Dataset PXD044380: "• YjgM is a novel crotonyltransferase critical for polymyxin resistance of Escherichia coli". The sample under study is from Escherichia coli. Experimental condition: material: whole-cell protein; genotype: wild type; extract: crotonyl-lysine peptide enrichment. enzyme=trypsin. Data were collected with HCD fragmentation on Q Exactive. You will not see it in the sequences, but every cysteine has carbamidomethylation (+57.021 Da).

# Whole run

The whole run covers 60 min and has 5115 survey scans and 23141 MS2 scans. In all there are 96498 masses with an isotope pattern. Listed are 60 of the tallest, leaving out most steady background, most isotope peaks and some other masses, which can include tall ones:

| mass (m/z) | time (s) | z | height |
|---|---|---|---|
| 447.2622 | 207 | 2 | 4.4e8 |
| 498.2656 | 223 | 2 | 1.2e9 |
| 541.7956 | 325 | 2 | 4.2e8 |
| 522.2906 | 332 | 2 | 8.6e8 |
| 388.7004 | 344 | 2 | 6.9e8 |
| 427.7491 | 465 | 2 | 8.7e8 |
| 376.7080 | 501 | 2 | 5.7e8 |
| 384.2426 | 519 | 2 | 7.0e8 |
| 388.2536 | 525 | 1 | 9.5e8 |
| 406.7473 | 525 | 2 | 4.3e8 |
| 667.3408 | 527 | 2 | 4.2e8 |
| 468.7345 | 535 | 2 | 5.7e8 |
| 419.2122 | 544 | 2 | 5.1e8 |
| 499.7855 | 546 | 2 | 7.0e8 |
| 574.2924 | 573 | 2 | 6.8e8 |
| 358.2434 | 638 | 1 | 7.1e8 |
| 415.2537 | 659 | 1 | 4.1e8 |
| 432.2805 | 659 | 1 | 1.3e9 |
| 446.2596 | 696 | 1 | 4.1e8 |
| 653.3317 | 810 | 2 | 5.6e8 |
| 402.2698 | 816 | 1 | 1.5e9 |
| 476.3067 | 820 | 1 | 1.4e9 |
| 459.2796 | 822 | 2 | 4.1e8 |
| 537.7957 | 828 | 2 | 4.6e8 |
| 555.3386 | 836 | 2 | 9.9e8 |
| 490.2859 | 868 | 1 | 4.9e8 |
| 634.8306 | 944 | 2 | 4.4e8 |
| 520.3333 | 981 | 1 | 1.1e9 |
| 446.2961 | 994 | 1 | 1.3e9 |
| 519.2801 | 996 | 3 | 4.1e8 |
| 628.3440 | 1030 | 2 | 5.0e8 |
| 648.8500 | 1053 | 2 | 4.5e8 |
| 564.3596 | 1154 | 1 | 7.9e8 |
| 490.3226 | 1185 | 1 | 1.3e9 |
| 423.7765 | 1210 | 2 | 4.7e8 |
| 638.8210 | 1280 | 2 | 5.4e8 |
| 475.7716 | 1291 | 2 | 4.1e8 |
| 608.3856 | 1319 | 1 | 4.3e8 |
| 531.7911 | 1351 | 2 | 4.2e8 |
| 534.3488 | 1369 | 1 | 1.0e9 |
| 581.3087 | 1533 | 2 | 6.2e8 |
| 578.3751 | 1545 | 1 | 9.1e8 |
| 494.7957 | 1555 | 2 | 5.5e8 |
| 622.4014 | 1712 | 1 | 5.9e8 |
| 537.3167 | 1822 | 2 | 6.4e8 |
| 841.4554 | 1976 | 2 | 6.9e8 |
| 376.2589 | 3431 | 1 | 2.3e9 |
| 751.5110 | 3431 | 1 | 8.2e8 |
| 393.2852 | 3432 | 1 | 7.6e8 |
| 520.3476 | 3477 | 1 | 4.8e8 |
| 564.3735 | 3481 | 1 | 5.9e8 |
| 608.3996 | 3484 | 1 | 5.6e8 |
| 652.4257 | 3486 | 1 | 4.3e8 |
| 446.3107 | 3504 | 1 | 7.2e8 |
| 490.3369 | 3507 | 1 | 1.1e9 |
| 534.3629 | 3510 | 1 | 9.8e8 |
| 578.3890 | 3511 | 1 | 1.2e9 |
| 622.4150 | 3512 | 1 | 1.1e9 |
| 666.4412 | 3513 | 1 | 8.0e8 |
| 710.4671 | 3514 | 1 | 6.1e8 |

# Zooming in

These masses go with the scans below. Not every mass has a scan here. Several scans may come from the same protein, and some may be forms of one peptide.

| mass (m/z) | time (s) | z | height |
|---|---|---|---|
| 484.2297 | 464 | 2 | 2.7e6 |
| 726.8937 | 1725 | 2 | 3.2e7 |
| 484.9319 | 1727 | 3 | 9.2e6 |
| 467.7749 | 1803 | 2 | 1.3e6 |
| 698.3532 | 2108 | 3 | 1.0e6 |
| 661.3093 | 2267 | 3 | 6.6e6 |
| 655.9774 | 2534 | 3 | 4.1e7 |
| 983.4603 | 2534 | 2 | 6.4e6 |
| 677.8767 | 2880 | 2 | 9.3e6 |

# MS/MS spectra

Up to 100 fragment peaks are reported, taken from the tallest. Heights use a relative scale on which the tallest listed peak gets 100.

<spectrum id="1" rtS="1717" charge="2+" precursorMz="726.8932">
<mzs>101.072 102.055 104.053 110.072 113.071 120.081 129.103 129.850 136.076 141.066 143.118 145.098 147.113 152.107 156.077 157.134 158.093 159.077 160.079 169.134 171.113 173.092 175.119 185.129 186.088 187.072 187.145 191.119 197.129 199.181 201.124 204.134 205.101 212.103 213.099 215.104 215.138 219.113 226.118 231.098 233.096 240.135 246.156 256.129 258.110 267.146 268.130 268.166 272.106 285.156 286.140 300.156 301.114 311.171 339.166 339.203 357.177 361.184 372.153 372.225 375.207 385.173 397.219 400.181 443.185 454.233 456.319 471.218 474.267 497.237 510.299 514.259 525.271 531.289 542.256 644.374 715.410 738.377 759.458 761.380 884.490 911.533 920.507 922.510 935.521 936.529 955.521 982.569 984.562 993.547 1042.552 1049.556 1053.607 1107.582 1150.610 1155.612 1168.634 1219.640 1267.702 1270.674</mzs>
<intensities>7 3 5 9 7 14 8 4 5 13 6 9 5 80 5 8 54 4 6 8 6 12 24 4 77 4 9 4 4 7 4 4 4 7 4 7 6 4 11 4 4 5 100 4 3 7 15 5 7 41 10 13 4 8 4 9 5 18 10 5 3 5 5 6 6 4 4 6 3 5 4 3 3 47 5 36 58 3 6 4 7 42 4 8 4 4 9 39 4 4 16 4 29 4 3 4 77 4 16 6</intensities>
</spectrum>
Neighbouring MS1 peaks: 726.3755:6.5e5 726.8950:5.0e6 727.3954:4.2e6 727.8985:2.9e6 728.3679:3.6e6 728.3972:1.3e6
Assignments: {"internal AV-CO": 143.118, "internal AL-CO": 157.134, "a2": 158.093, "internal DA-CO": 159.077, "internal AV": 171.113, "y1": 175.119, "internal AL": 185.129, "b2": 186.088, "internal DA": 187.072, "internal VD": 215.104, "y2": 246.156, "internal DAA": 258.110, "b3-H2O": 267.146, "b3-NH3": 268.130, "internal AK[+68.0262]": 268.166, "b3": 285.156, "internal AVD": 286.140, "internal IDA": 300.156, "internal AAK[+68.0262]": 339.203, "internal AVDA": 357.177, "y3": 361.184, "b4": 400.181, "internal DAAK[+68.0262]": 454.233, "b5": 471.218, "y4": 474.267, "y5-NH3": 514.259, "y5": 531.289, "b6": 542.256, "y6": 644.374, "y7": 715.410, "b7": 738.377, "y8": 911.533, "y9": 982.569, "y10": 1053.607, "y11": 1168.634, "y12": 1267.702}
Best hit: NAVDAAK[+68.0262]ALGIDAR, probability 0.99
Protein: Purine nucleoside phosphorylase DeoD-type (deoD, P0ABP9)

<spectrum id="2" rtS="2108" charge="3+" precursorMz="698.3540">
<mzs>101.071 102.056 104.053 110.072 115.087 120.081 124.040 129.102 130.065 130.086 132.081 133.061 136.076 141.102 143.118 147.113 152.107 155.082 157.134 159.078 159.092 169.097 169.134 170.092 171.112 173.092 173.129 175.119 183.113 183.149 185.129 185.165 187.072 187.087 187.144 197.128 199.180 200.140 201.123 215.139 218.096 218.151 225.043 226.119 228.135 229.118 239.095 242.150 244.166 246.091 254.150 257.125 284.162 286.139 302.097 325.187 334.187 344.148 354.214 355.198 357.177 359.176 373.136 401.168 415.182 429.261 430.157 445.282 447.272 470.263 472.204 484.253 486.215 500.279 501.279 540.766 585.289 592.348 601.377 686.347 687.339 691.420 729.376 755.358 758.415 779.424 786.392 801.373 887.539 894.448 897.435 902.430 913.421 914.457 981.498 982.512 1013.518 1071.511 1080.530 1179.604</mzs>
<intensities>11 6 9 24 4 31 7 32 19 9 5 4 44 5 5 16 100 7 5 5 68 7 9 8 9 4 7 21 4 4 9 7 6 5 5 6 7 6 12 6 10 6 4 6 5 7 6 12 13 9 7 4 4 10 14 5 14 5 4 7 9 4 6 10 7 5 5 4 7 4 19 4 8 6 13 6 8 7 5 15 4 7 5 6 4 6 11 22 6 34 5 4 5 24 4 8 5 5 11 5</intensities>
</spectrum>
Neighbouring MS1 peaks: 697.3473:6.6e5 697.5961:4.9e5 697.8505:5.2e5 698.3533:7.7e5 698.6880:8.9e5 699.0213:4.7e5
Assignments: {"imm. Q": 101.071, "imm. E": 102.056, "imm. H": 110.072, "imm. F": 120.081, "y1-H2O": 129.102, "y1-NH3": 130.086, "y1": 147.113, "imm. W": 159.092, "y2": 244.166, "internal IDG": 286.139, "internal DGE": 302.097, "b2": 334.187, "y3-H2O": 354.214, "y3-NH3": 355.198, "internal IDGE": 415.182, "b3-H2O": 429.261, "internal DGEQ": 430.157, "b3": 447.272, "y4": 500.279, "b8^2": 540.766, "y6": 686.347, "b6": 779.424, "y7": 801.373, "b7": 894.448, "y8-NH3": 897.435, "y8": 914.457, "y9": 1013.518, "b8": 1080.530, "b9": 1179.604}
Best hit: HK[+68.0262]IFNADWVIDGEQQPK, probability 0.99
Protein: Phosphoribosylformylglycinamidine synthase (purL, P15254)

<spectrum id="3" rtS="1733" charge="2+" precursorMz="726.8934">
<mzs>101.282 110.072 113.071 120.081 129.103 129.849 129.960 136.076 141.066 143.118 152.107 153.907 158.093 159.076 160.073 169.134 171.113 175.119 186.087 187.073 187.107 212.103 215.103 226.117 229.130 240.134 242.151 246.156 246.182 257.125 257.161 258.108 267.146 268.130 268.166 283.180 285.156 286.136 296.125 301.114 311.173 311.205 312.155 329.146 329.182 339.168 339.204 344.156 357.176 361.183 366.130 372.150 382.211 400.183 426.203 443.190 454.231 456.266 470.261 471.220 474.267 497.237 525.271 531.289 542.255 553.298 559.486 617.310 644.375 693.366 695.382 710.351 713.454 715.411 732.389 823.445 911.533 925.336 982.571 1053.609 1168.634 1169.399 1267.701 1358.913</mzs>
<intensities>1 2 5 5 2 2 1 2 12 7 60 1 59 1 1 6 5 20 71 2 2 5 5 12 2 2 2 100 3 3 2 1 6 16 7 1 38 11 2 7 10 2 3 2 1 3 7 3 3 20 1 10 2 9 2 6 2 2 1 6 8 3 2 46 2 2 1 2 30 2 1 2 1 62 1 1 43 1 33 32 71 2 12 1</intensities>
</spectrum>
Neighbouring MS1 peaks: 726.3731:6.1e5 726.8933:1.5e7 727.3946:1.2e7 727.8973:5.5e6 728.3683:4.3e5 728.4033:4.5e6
Same precursor as scan 1 and at about the same time. Shared peaks include scan 1's y5, y6, y7, y8, y9, y10, y11 and y12.
Assignments: {"internal AV-CO": 143.118, "a2": 158.093, "internal DA-CO": 159.076, "internal AV": 171.113, "y1": 175.119, "b2": 186.087, "internal DA": 187.073, "internal VD-CO": 187.107, "internal VD": 215.103, "y2-NH3": 229.130, "internal ALG": 242.151, "y2": 246.156, "a3": 257.161, "internal DAA": 258.108, "b3-H2O": 267.146, "b3-NH3": 268.130, "internal AK[+68.0262]": 268.166, "b3": 285.156, "internal AAK[+68.0262]": 339.204, "y3-NH3": 344.156, "internal AVDA": 357.176, "y3": 361.183, "b4": 400.183, "internal DAAK[+68.0262]": 454.231, "y8^2": 456.266, "b5": 471.220, "y4": 474.267, "y5": 531.289, "b6": 542.255, "y6": 644.375, "y7": 715.411, "y8": 911.533, "y9": 982.571, "y10": 1053.609, "y11": 1168.634, "y12": 1267.701}
Best hit: NAVDAAK[+68.0262]ALGIDAR, probability 0.99
Protein: Purine nucleoside phosphorylase DeoD-type (deoD, P0ABP9)

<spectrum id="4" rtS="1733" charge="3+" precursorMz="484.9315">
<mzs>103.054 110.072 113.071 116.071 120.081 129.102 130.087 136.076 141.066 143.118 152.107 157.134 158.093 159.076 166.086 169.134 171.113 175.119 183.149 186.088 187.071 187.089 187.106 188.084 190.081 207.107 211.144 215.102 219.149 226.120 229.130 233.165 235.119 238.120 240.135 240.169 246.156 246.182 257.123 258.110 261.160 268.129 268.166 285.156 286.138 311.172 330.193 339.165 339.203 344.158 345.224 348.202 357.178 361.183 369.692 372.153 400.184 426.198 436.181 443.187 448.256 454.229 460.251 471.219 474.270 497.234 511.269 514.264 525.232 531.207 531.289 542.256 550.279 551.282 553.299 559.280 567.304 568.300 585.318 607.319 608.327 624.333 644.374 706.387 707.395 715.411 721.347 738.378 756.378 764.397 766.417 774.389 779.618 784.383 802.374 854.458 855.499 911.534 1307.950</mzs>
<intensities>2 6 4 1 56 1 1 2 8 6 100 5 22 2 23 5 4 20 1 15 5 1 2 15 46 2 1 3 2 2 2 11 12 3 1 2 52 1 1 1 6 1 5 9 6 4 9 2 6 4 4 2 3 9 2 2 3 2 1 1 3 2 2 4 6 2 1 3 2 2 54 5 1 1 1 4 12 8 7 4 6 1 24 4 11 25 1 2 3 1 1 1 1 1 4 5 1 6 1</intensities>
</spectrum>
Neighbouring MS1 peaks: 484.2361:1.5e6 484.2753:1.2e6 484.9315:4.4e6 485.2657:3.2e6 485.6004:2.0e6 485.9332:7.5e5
The same neutral mass as scan 3, at another charge and at about the same time. Recurring here: that scan's y1, y2, y3, y4, y5, y6, y7 and y8.
Assignments: {"a2": 158.093, "y1": 175.119, "b2": 186.088, "b2 iso1": 187.089, "y2-NH3": 229.130, "y2": 246.156, "internal DAA": 258.110, "b3-NH3": 268.129, "b3": 285.156, "internal AVD": 286.138, "internal AAK[+68.0262]": 339.203, "y3-NH3": 344.158, "internal AVDA": 357.178, "y3": 361.183, "b7^2": 369.692, "b4": 400.184, "internal DAAK[+68.0262]": 454.229, "b5": 471.219, "y4": 474.270, "y5-NH3": 514.264, "b6-NH3": 525.232, "y5": 531.289, "b6": 542.256, "y6": 644.374, "y7": 715.411, "b7-NH3": 721.347, "b7": 738.378, "y8": 911.534}
Best hit: NAVDAAK[+68.0262]ALGIDAR, probability 0.99
Protein: Purine nucleoside phosphorylase DeoD-type (deoD, P0ABP9)
Further peaks fit a co-eluting peptide: IFVFDVAR/2 at m/z 483.77, with b2 261.160, y3 345.224, y4 460.251, y5 607.319, y6 706.387

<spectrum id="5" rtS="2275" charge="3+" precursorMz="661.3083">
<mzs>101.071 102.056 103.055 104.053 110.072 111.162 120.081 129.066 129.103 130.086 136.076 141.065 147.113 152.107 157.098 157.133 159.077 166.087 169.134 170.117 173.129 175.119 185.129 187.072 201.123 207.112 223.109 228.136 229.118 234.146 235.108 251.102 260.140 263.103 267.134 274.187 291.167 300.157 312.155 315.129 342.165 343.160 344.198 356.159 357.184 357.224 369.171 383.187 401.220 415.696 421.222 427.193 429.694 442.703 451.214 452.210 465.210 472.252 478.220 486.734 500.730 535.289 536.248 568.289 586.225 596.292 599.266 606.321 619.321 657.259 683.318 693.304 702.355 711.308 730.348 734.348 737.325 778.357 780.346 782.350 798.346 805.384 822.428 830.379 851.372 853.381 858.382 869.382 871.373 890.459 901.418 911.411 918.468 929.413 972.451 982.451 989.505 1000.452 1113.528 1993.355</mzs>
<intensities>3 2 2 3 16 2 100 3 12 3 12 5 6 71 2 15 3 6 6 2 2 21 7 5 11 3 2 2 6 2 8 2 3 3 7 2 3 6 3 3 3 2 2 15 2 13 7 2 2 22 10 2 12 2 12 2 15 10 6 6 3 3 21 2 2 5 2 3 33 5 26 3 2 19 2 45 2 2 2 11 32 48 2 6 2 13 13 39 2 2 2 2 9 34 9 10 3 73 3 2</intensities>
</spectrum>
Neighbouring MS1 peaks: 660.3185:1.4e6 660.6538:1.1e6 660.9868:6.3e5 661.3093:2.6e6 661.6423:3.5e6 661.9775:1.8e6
Assignments: {"imm. M": 104.053, "imm. H": 110.072, "imm. F": 120.081, "internal AI-CO": 157.133, "internal AD-CO": 159.077, "y1": 175.119, "internal AI": 185.129, "internal AD": 187.072, "internal DF-CO": 235.108, "internal DF": 263.103, "y2": 274.187, "internal IAD": 300.157, "internal K[+68.0262]D": 312.155, "y5^2": 342.165, "b2": 344.198, "b5^2": 356.159, "y3-CH4SO": 357.224, "y3": 421.222, "b6^2": 429.694, "b7^2": 465.210, "y4-CH4SO": 472.252, "b8^2": 500.730, "y4": 536.248, "y5-CH4SO": 619.321, "y5": 683.318, "b5-H2O": 693.304, "b5": 711.308, "y6-CH4SO": 734.348, "y6": 798.346, "y7-CH4SO": 805.384, "a6": 830.379, "y7-H2O": 851.372, "b6": 858.382, "y7": 869.382, "a7": 901.418, "b7-H2O": 911.411, "y8-CH4SO": 918.468, "b7": 929.413, "a8": 972.451, "y9-CH4SO": 989.505, "b8": 1000.452, "b9": 1113.528}
Best hit: FK[+68.0262]DHDFAAIADFDM[+15.9949]VR, probability 0.99
Protein: Purine nucleoside phosphorylase DeoD-type (deoD, P0ABP9)

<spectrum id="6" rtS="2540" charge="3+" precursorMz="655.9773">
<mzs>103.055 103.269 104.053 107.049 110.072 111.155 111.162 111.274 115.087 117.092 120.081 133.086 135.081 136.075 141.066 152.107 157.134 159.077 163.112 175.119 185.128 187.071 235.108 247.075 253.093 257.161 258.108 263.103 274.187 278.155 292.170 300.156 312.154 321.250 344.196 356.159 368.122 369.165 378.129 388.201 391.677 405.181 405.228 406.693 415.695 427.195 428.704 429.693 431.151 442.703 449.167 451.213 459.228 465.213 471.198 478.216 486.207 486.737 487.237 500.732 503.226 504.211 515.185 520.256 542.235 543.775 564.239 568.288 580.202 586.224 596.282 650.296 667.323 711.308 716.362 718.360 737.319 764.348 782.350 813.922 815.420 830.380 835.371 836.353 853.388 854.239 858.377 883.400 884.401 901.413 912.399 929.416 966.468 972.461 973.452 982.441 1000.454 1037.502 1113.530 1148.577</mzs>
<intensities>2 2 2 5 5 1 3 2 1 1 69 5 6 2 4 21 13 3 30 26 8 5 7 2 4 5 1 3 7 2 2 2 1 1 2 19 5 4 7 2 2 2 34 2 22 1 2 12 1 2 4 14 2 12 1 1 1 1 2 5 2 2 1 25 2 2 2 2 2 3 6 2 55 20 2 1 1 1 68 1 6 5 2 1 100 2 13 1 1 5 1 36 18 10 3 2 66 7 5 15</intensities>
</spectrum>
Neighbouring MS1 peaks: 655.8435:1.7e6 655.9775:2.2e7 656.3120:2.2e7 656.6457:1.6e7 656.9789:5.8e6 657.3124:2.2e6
Compared with scan 5, this peptide measures about 15.99 Da lighter. Shared peaks include that scan's b6^2, b7, b7^2, b8, b8^2, b9, y1 and y2. Moved by the same mass: that scan's y3 to 405.228, y4 to 520.256, y5 to 667.323, y6 to 782.350, y7 to 853.388.
Assignments: {"imm. M": 104.053, "imm. H": 110.072, "imm. F": 120.081, "internal AI-CO": 157.134, "internal AD-CO": 159.077, "y1": 175.119, "internal AI": 185.128, "internal AD": 187.071, "internal DF-CO": 235.108, "internal DM": 247.075, "internal DH": 253.093, "y2-NH3": 257.161, "internal DF": 263.103, "y2": 274.187, "internal IAD": 300.156, "internal K[+68.0262]D": 312.154, "b2": 344.196, "b5^2": 356.159, "internal DHD": 368.122, "internal DFD": 378.129, "y3-NH3": 388.201, "y6^2": 391.677, "y3": 405.228, "y7^2": 427.195, "b6^2": 429.693, "internal ADFD": 449.167, "b3": 459.228, "b7^2": 465.213, "internal HDFA": 471.198, "b8^2": 500.732, "y4-NH3": 503.226, "internal DHDF": 515.185, "y4": 520.256, "internal K[+68.0262]DHD": 564.239, "a4": 568.288, "b4": 596.282, "y5": 667.323, "b5": 711.308, "y6-H2O": 764.348, "y6": 782.350, "a6": 830.380, "y7-H2O": 835.371, "y7-NH3": 836.353, "y7": 853.388, "b6": 858.377, "y15-NH3^2": 901.413, "b7": 929.416, "y8": 966.468, "a8": 972.461, "b8-H2O": 982.441, "b8": 1000.454, "y9": 1037.502, "b9": 1113.530}
Best hit: FK[+68.0262]DHDFAAIADFDMVR, probability 0.99
Protein: Purine nucleoside phosphorylase DeoD-type (deoD, P0ABP9)

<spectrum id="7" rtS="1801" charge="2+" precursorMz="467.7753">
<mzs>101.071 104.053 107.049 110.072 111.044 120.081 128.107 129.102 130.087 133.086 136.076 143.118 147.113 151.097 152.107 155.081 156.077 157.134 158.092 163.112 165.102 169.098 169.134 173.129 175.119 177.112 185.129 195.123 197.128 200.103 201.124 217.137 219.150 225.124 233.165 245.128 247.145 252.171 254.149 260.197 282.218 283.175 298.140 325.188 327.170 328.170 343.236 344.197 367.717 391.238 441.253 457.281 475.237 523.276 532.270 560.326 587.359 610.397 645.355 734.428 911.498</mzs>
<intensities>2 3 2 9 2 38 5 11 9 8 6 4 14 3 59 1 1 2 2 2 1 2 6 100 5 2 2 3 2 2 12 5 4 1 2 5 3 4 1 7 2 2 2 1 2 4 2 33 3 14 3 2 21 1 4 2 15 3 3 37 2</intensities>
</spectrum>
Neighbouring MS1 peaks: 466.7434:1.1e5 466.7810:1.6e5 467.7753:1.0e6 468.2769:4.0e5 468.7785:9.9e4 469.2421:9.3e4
Assignments: {"imm. M": 104.053, "imm. F": 120.081, "y1-H2O": 129.102, "y1-NH3": 130.087, "y1": 147.113, "a2": 173.129, "b2": 201.124, "y2": 260.197, "internal K[+68.0262]M": 328.170, "internal FK[+68.0262]": 344.197, "y5^2": 367.717, "y3": 391.238, "internal K[+68.0262]MI": 441.253, "internal LFK[+68.0262]": 457.281, "internal FK[+68.0262]M": 475.237, "y4": 587.359, "y5": 734.428}
Best hit: SLFK[+68.0262]MIK, probability 0.99
Protein: Phosphoribosylformylglycinamidine synthase (purL, P15254)

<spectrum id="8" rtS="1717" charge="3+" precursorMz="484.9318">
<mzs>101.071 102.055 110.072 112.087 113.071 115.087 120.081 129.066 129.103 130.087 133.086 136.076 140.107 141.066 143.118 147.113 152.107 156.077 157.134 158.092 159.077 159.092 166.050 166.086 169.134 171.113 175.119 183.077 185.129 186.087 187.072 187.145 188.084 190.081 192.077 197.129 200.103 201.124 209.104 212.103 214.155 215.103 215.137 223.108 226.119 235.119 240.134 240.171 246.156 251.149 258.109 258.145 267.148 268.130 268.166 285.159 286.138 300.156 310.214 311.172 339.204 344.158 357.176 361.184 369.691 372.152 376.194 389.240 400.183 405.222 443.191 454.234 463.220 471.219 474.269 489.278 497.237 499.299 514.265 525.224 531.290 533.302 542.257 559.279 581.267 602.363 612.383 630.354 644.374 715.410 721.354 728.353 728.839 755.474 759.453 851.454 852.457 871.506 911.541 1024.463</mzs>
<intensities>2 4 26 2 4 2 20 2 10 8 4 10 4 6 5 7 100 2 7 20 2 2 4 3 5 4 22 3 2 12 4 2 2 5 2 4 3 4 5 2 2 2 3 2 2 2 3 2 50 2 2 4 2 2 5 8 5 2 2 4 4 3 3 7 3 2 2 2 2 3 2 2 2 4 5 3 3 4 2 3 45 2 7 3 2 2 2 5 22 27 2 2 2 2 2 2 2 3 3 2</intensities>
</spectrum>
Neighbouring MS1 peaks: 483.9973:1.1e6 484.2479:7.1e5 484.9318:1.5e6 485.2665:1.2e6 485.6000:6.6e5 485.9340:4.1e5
The same precursor as scan 4 and at about the same time. Recurring here: scan 4's b7^2, y1, y2, y3, y4, y5, y6 and y7.
Assignments: {"imm. R-NH3": 112.087, "a2": 158.092, "y1": 175.119, "b2": 186.087, "y2": 246.156, "internal DAA": 258.109, "b3-H2O": 267.148, "b3-NH3": 268.130, "b3": 285.159, "internal AVD": 286.138, "internal IDA": 300.156, "internal AAK[+68.0262]": 339.204, "y3-NH3": 344.158, "internal AVDA": 357.176, "y3": 361.184, "b7^2": 369.691, "b4": 400.183, "internal DAAK[+68.0262]": 454.234, "b5": 471.219, "y4": 474.269, "y5-NH3": 514.265, "y5": 531.290, "b6": 542.257, "y6": 644.374, "y7": 715.410, "b7-NH3": 721.354}
Best hit: NAVDAAK[+68.0262]ALGIDAR, probability 0.99
Protein: Purine nucleoside phosphorylase DeoD-type (deoD, P0ABP9)

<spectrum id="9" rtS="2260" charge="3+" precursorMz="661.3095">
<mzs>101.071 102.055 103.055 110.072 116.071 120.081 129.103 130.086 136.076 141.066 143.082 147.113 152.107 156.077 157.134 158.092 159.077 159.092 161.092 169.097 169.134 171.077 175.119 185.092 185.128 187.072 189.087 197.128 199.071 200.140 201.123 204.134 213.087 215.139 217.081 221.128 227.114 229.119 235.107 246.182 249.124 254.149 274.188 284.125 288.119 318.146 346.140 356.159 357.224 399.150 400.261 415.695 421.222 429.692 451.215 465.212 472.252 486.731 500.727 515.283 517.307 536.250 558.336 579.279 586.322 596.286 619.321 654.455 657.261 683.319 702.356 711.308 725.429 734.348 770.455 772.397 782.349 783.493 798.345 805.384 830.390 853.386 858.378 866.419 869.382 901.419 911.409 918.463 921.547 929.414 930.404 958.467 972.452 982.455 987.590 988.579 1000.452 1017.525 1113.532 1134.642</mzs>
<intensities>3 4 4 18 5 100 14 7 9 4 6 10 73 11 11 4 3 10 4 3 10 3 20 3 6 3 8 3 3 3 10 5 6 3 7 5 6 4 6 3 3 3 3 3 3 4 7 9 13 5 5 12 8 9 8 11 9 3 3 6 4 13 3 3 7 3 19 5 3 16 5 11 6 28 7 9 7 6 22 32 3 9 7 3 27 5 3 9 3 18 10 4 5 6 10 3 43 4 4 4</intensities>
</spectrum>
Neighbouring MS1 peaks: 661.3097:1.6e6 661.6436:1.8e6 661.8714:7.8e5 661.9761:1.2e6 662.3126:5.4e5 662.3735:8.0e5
Same precursor as scan 5 and at about the same time. The peaks in common include that scan's b9, y1, y2, y3, y4, y5, y6 and y7.
Assignments: {"imm. H": 110.072, "imm. F": 120.081, "y1-NH3": 158.092, "y1": 175.119, "y2": 274.188, "b5^2": 356.159, "y3-CH4SO": 357.224, "y3": 421.222, "b6^2": 429.692, "b7^2": 465.212, "y4-CH4SO": 472.252, "b8^2": 500.727, "y4": 536.250, "b4": 596.286, "y5-CH4SO": 619.321, "y5": 683.319, "b5": 711.308, "y6-CH4SO": 734.348, "y6": 798.345, "y7-CH4SO": 805.384, "b6": 858.378, "y7": 869.382, "a7": 901.419, "b7-H2O": 911.409, "y8-CH4SO": 918.463, "b7": 929.414, "a8": 972.452, "b8": 1000.452, "b9": 1113.532}
Best hit: FK[+68.0262]DHDFAAIADFDM[+15.9949]VR, probability 0.99
Protein: Purine nucleoside phosphorylase DeoD-type (deoD, P0ABP9)

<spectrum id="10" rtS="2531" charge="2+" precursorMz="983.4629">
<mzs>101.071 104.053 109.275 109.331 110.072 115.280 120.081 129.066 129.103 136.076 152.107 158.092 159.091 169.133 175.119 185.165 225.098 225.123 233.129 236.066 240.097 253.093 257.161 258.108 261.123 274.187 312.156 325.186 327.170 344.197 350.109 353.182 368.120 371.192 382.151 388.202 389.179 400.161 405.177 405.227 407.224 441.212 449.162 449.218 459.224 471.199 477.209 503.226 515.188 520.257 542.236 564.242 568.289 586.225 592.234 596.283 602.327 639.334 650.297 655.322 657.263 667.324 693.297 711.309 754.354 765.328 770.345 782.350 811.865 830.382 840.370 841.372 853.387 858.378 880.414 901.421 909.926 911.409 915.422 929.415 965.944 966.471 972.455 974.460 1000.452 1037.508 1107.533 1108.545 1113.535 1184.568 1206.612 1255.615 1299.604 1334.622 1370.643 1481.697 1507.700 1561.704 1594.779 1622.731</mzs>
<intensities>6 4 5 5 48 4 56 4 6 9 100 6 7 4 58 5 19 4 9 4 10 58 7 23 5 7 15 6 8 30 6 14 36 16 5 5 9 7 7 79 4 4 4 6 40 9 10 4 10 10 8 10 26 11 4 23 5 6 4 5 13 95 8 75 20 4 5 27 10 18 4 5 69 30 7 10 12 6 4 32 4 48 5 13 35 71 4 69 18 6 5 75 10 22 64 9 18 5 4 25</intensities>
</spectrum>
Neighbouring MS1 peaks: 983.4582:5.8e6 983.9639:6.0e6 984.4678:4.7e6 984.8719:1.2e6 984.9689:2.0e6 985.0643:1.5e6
Same neutral mass as scan 6, in a different charge state and at about the same time. Shared peaks include that scan's y2, y3, y4, y5, y6, y7, y8 and y9.
Assignments: {"imm. M": 104.053, "imm. H": 110.072, "imm. F": 120.081, "y1-NH3": 158.092, "y1": 175.119, "internal DH-CO": 225.098, "internal DH": 253.093, "y2-NH3": 257.161, "y2": 274.187, "internal K[+68.0262]D": 312.156, "b2-NH3": 327.170, "b2": 344.197, "internal DHD": 368.120, "internal AIAD": 371.192, "y3-NH3": 388.202, "internal HDF": 400.161, "internal DFAA": 405.177, "y3": 405.227, "b3-H2O": 441.212, "b3": 459.224, "internal HDFA": 471.199, "y4-NH3": 503.226, "internal DHDF": 515.188, "y4": 520.257, "internal K[+68.0262]DHD": 564.242, "a4": 568.289, "b4": 596.283, "y5": 667.324, "b5-H2O": 693.297, "b5": 711.309, "y13^2": 754.354, "y6-NH3": 765.328, "y6": 782.350, "y14^2": 811.865, "a6": 830.382, "b6-H2O": 840.370, "y7": 853.387, "b6": 858.378, "y15-NH3^2": 901.421, "y15^2": 909.926, "b7-H2O": 911.409, "b7": 929.415, "y8": 966.471, "a8": 972.455, "precursor-H2O^2": 974.460, "b8": 1000.452, "y9": 1037.508, "y10": 1108.545, "b9": 1113.535, "b10": 1184.568, "y11": 1255.615, "b11": 1299.604, "y12": 1370.643, "y13": 1507.700, "b13": 1561.704, "y14": 1622.731}
Best hit: FK[+68.0262]DHDFAAIADFDMVR, probability 0.99
Protein: Purine nucleoside phosphorylase DeoD-type (deoD, P0ABP9)

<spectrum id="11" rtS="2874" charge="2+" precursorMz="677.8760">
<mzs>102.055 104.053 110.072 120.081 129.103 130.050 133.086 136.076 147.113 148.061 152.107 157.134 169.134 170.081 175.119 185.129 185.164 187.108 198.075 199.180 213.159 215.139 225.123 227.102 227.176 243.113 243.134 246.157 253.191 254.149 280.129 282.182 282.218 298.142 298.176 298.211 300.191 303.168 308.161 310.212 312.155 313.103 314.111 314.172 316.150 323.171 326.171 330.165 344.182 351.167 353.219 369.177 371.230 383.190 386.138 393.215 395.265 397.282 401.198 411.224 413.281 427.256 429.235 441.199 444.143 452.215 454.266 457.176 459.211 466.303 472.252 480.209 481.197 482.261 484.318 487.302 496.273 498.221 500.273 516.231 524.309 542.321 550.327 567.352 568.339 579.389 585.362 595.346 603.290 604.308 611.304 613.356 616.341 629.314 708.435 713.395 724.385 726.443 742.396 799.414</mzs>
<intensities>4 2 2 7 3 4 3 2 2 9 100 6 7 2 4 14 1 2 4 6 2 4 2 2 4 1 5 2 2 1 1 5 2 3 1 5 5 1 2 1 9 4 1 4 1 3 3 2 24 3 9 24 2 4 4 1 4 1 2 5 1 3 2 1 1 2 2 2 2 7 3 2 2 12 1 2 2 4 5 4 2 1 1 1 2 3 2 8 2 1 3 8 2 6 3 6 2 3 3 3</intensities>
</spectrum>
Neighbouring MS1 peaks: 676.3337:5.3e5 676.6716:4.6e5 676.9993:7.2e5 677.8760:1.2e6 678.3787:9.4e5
Assignments: {"imm. E": 102.055, "y1-H2O": 130.050, "y1": 148.061, "a2": 157.134, "b2": 185.129, "internal SVL-H2O": 282.182, "internal ESV-H2O": 298.142, "b3": 298.211, "internal SVL": 300.191, "internal LES-H2O": 312.155, "internal ALE": 314.172, "internal ESV": 316.150, "y2-H2O": 326.171, "internal LES": 330.165, "y2": 344.182, "internal GDK[+68.0262]": 369.177, "b4": 427.256, "internal LESV": 429.235, "y3-H2O": 441.199, "y3": 459.211, "internal LGDK[+68.0262]": 482.261, "b5-H2O": 496.273, "y4-H2O": 498.221, "y4": 516.231, "a6": 585.362, "b6-H2O": 595.346, "y5-H2O": 611.304, "b6": 613.356, "y5": 629.314, "b7-H2O": 708.435, "y6-H2O": 724.385, "b7": 726.443, "y6": 742.396}
Best hit: IALESVLLGDK[+68.0262]E, probability 0.99
Protein: Purine nucleoside phosphorylase DeoD-type (deoD, P0ABP9)

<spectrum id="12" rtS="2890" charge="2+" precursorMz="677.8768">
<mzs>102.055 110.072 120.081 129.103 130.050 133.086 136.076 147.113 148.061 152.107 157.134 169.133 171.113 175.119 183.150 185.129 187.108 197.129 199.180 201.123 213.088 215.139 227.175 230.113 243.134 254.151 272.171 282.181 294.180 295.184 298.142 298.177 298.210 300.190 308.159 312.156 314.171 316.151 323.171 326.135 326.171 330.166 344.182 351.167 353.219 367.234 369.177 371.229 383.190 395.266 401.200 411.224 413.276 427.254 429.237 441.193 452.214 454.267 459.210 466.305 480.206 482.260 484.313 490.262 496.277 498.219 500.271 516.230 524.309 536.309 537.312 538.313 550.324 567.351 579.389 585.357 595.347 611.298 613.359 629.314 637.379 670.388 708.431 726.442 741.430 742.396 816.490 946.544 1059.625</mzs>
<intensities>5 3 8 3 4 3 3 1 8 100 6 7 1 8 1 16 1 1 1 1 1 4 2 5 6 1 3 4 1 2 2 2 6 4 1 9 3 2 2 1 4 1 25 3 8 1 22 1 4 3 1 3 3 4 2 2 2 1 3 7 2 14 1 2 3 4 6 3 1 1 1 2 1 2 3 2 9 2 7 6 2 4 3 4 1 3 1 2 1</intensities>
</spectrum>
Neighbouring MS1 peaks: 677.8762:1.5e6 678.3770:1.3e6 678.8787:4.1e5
The same precursor as scan 11 and at about the same time. The peaks in common include that scan's b6, b7, y1, y2, y3, y4, y5 and y6.
Assignments: {"imm. E": 102.055, "y1-H2O": 130.050, "y1": 148.061, "a2": 157.134, "b2": 185.129, "internal SVL-H2O": 282.181, "internal ESV-H2O": 298.142, "b3": 298.210, "internal SVL": 300.190, "internal LES-H2O": 312.156, "internal ALE": 314.171, "internal ESV": 316.151, "y2-H2O": 326.171, "internal LES": 330.166, "y2": 344.182, "internal GDK[+68.0262]": 369.177, "internal ALES": 401.200, "internal SVLL": 413.276, "b4": 427.254, "internal LESV": 429.237, "y3-H2O": 441.193, "y3": 459.210, "internal LGDK[+68.0262]": 482.260, "b5-H2O": 496.277, "y4-H2O": 498.219, "y4": 516.230, "a6": 585.357, "b6-H2O": 595.347, "y5-H2O": 611.298, "b6": 613.359, "y5": 629.314, "b7-H2O": 708.431, "b7": 726.442, "y6": 742.396}
Best hit: IALESVLLGDK[+68.0262]E, probability 0.99
Protein: Purine nucleoside phosphorylase DeoD-type (deoD, P0ABP9)

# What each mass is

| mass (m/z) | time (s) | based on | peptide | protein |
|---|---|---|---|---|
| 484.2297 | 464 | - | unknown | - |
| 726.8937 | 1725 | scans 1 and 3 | NAVDAAK[+68.0262]ALGIDAR | deoD |
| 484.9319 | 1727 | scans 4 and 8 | NAVDAAK[+68.0262]ALGIDAR | deoD |
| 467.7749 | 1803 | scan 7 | SLFK[+68.0262]MIK | purL |
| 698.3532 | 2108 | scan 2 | HK[+68.0262]IFNADWVIDGEQQPK | purL |
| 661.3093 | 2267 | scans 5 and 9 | FK[+68.0262]DHDFAAIADFDM[+15.9949]VR | deoD |
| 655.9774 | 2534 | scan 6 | FK[+68.0262]DHDFAAIADFDMVR | deoD |
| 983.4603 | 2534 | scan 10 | FK[+68.0262]DHDFAAIADFDMVR | deoD |
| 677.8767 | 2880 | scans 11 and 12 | IALESVLLGDK[+68.0262]E | deoD |

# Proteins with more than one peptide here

- Scans 1, 3, 4, 5, 6, 8, 9, 10, 11 and 12: 3 peptides of Purine nucleoside phosphorylase DeoD-type (deoD, P0ABP9). These scans cover residues 121-150 and 228-239 of its 239 residues.
- Scans 2 and 7: 2 peptides of Phosphoribosylformylglycinamidine synthase (purL, P15254). These scans cover residues 219-242 of its 1295 residues.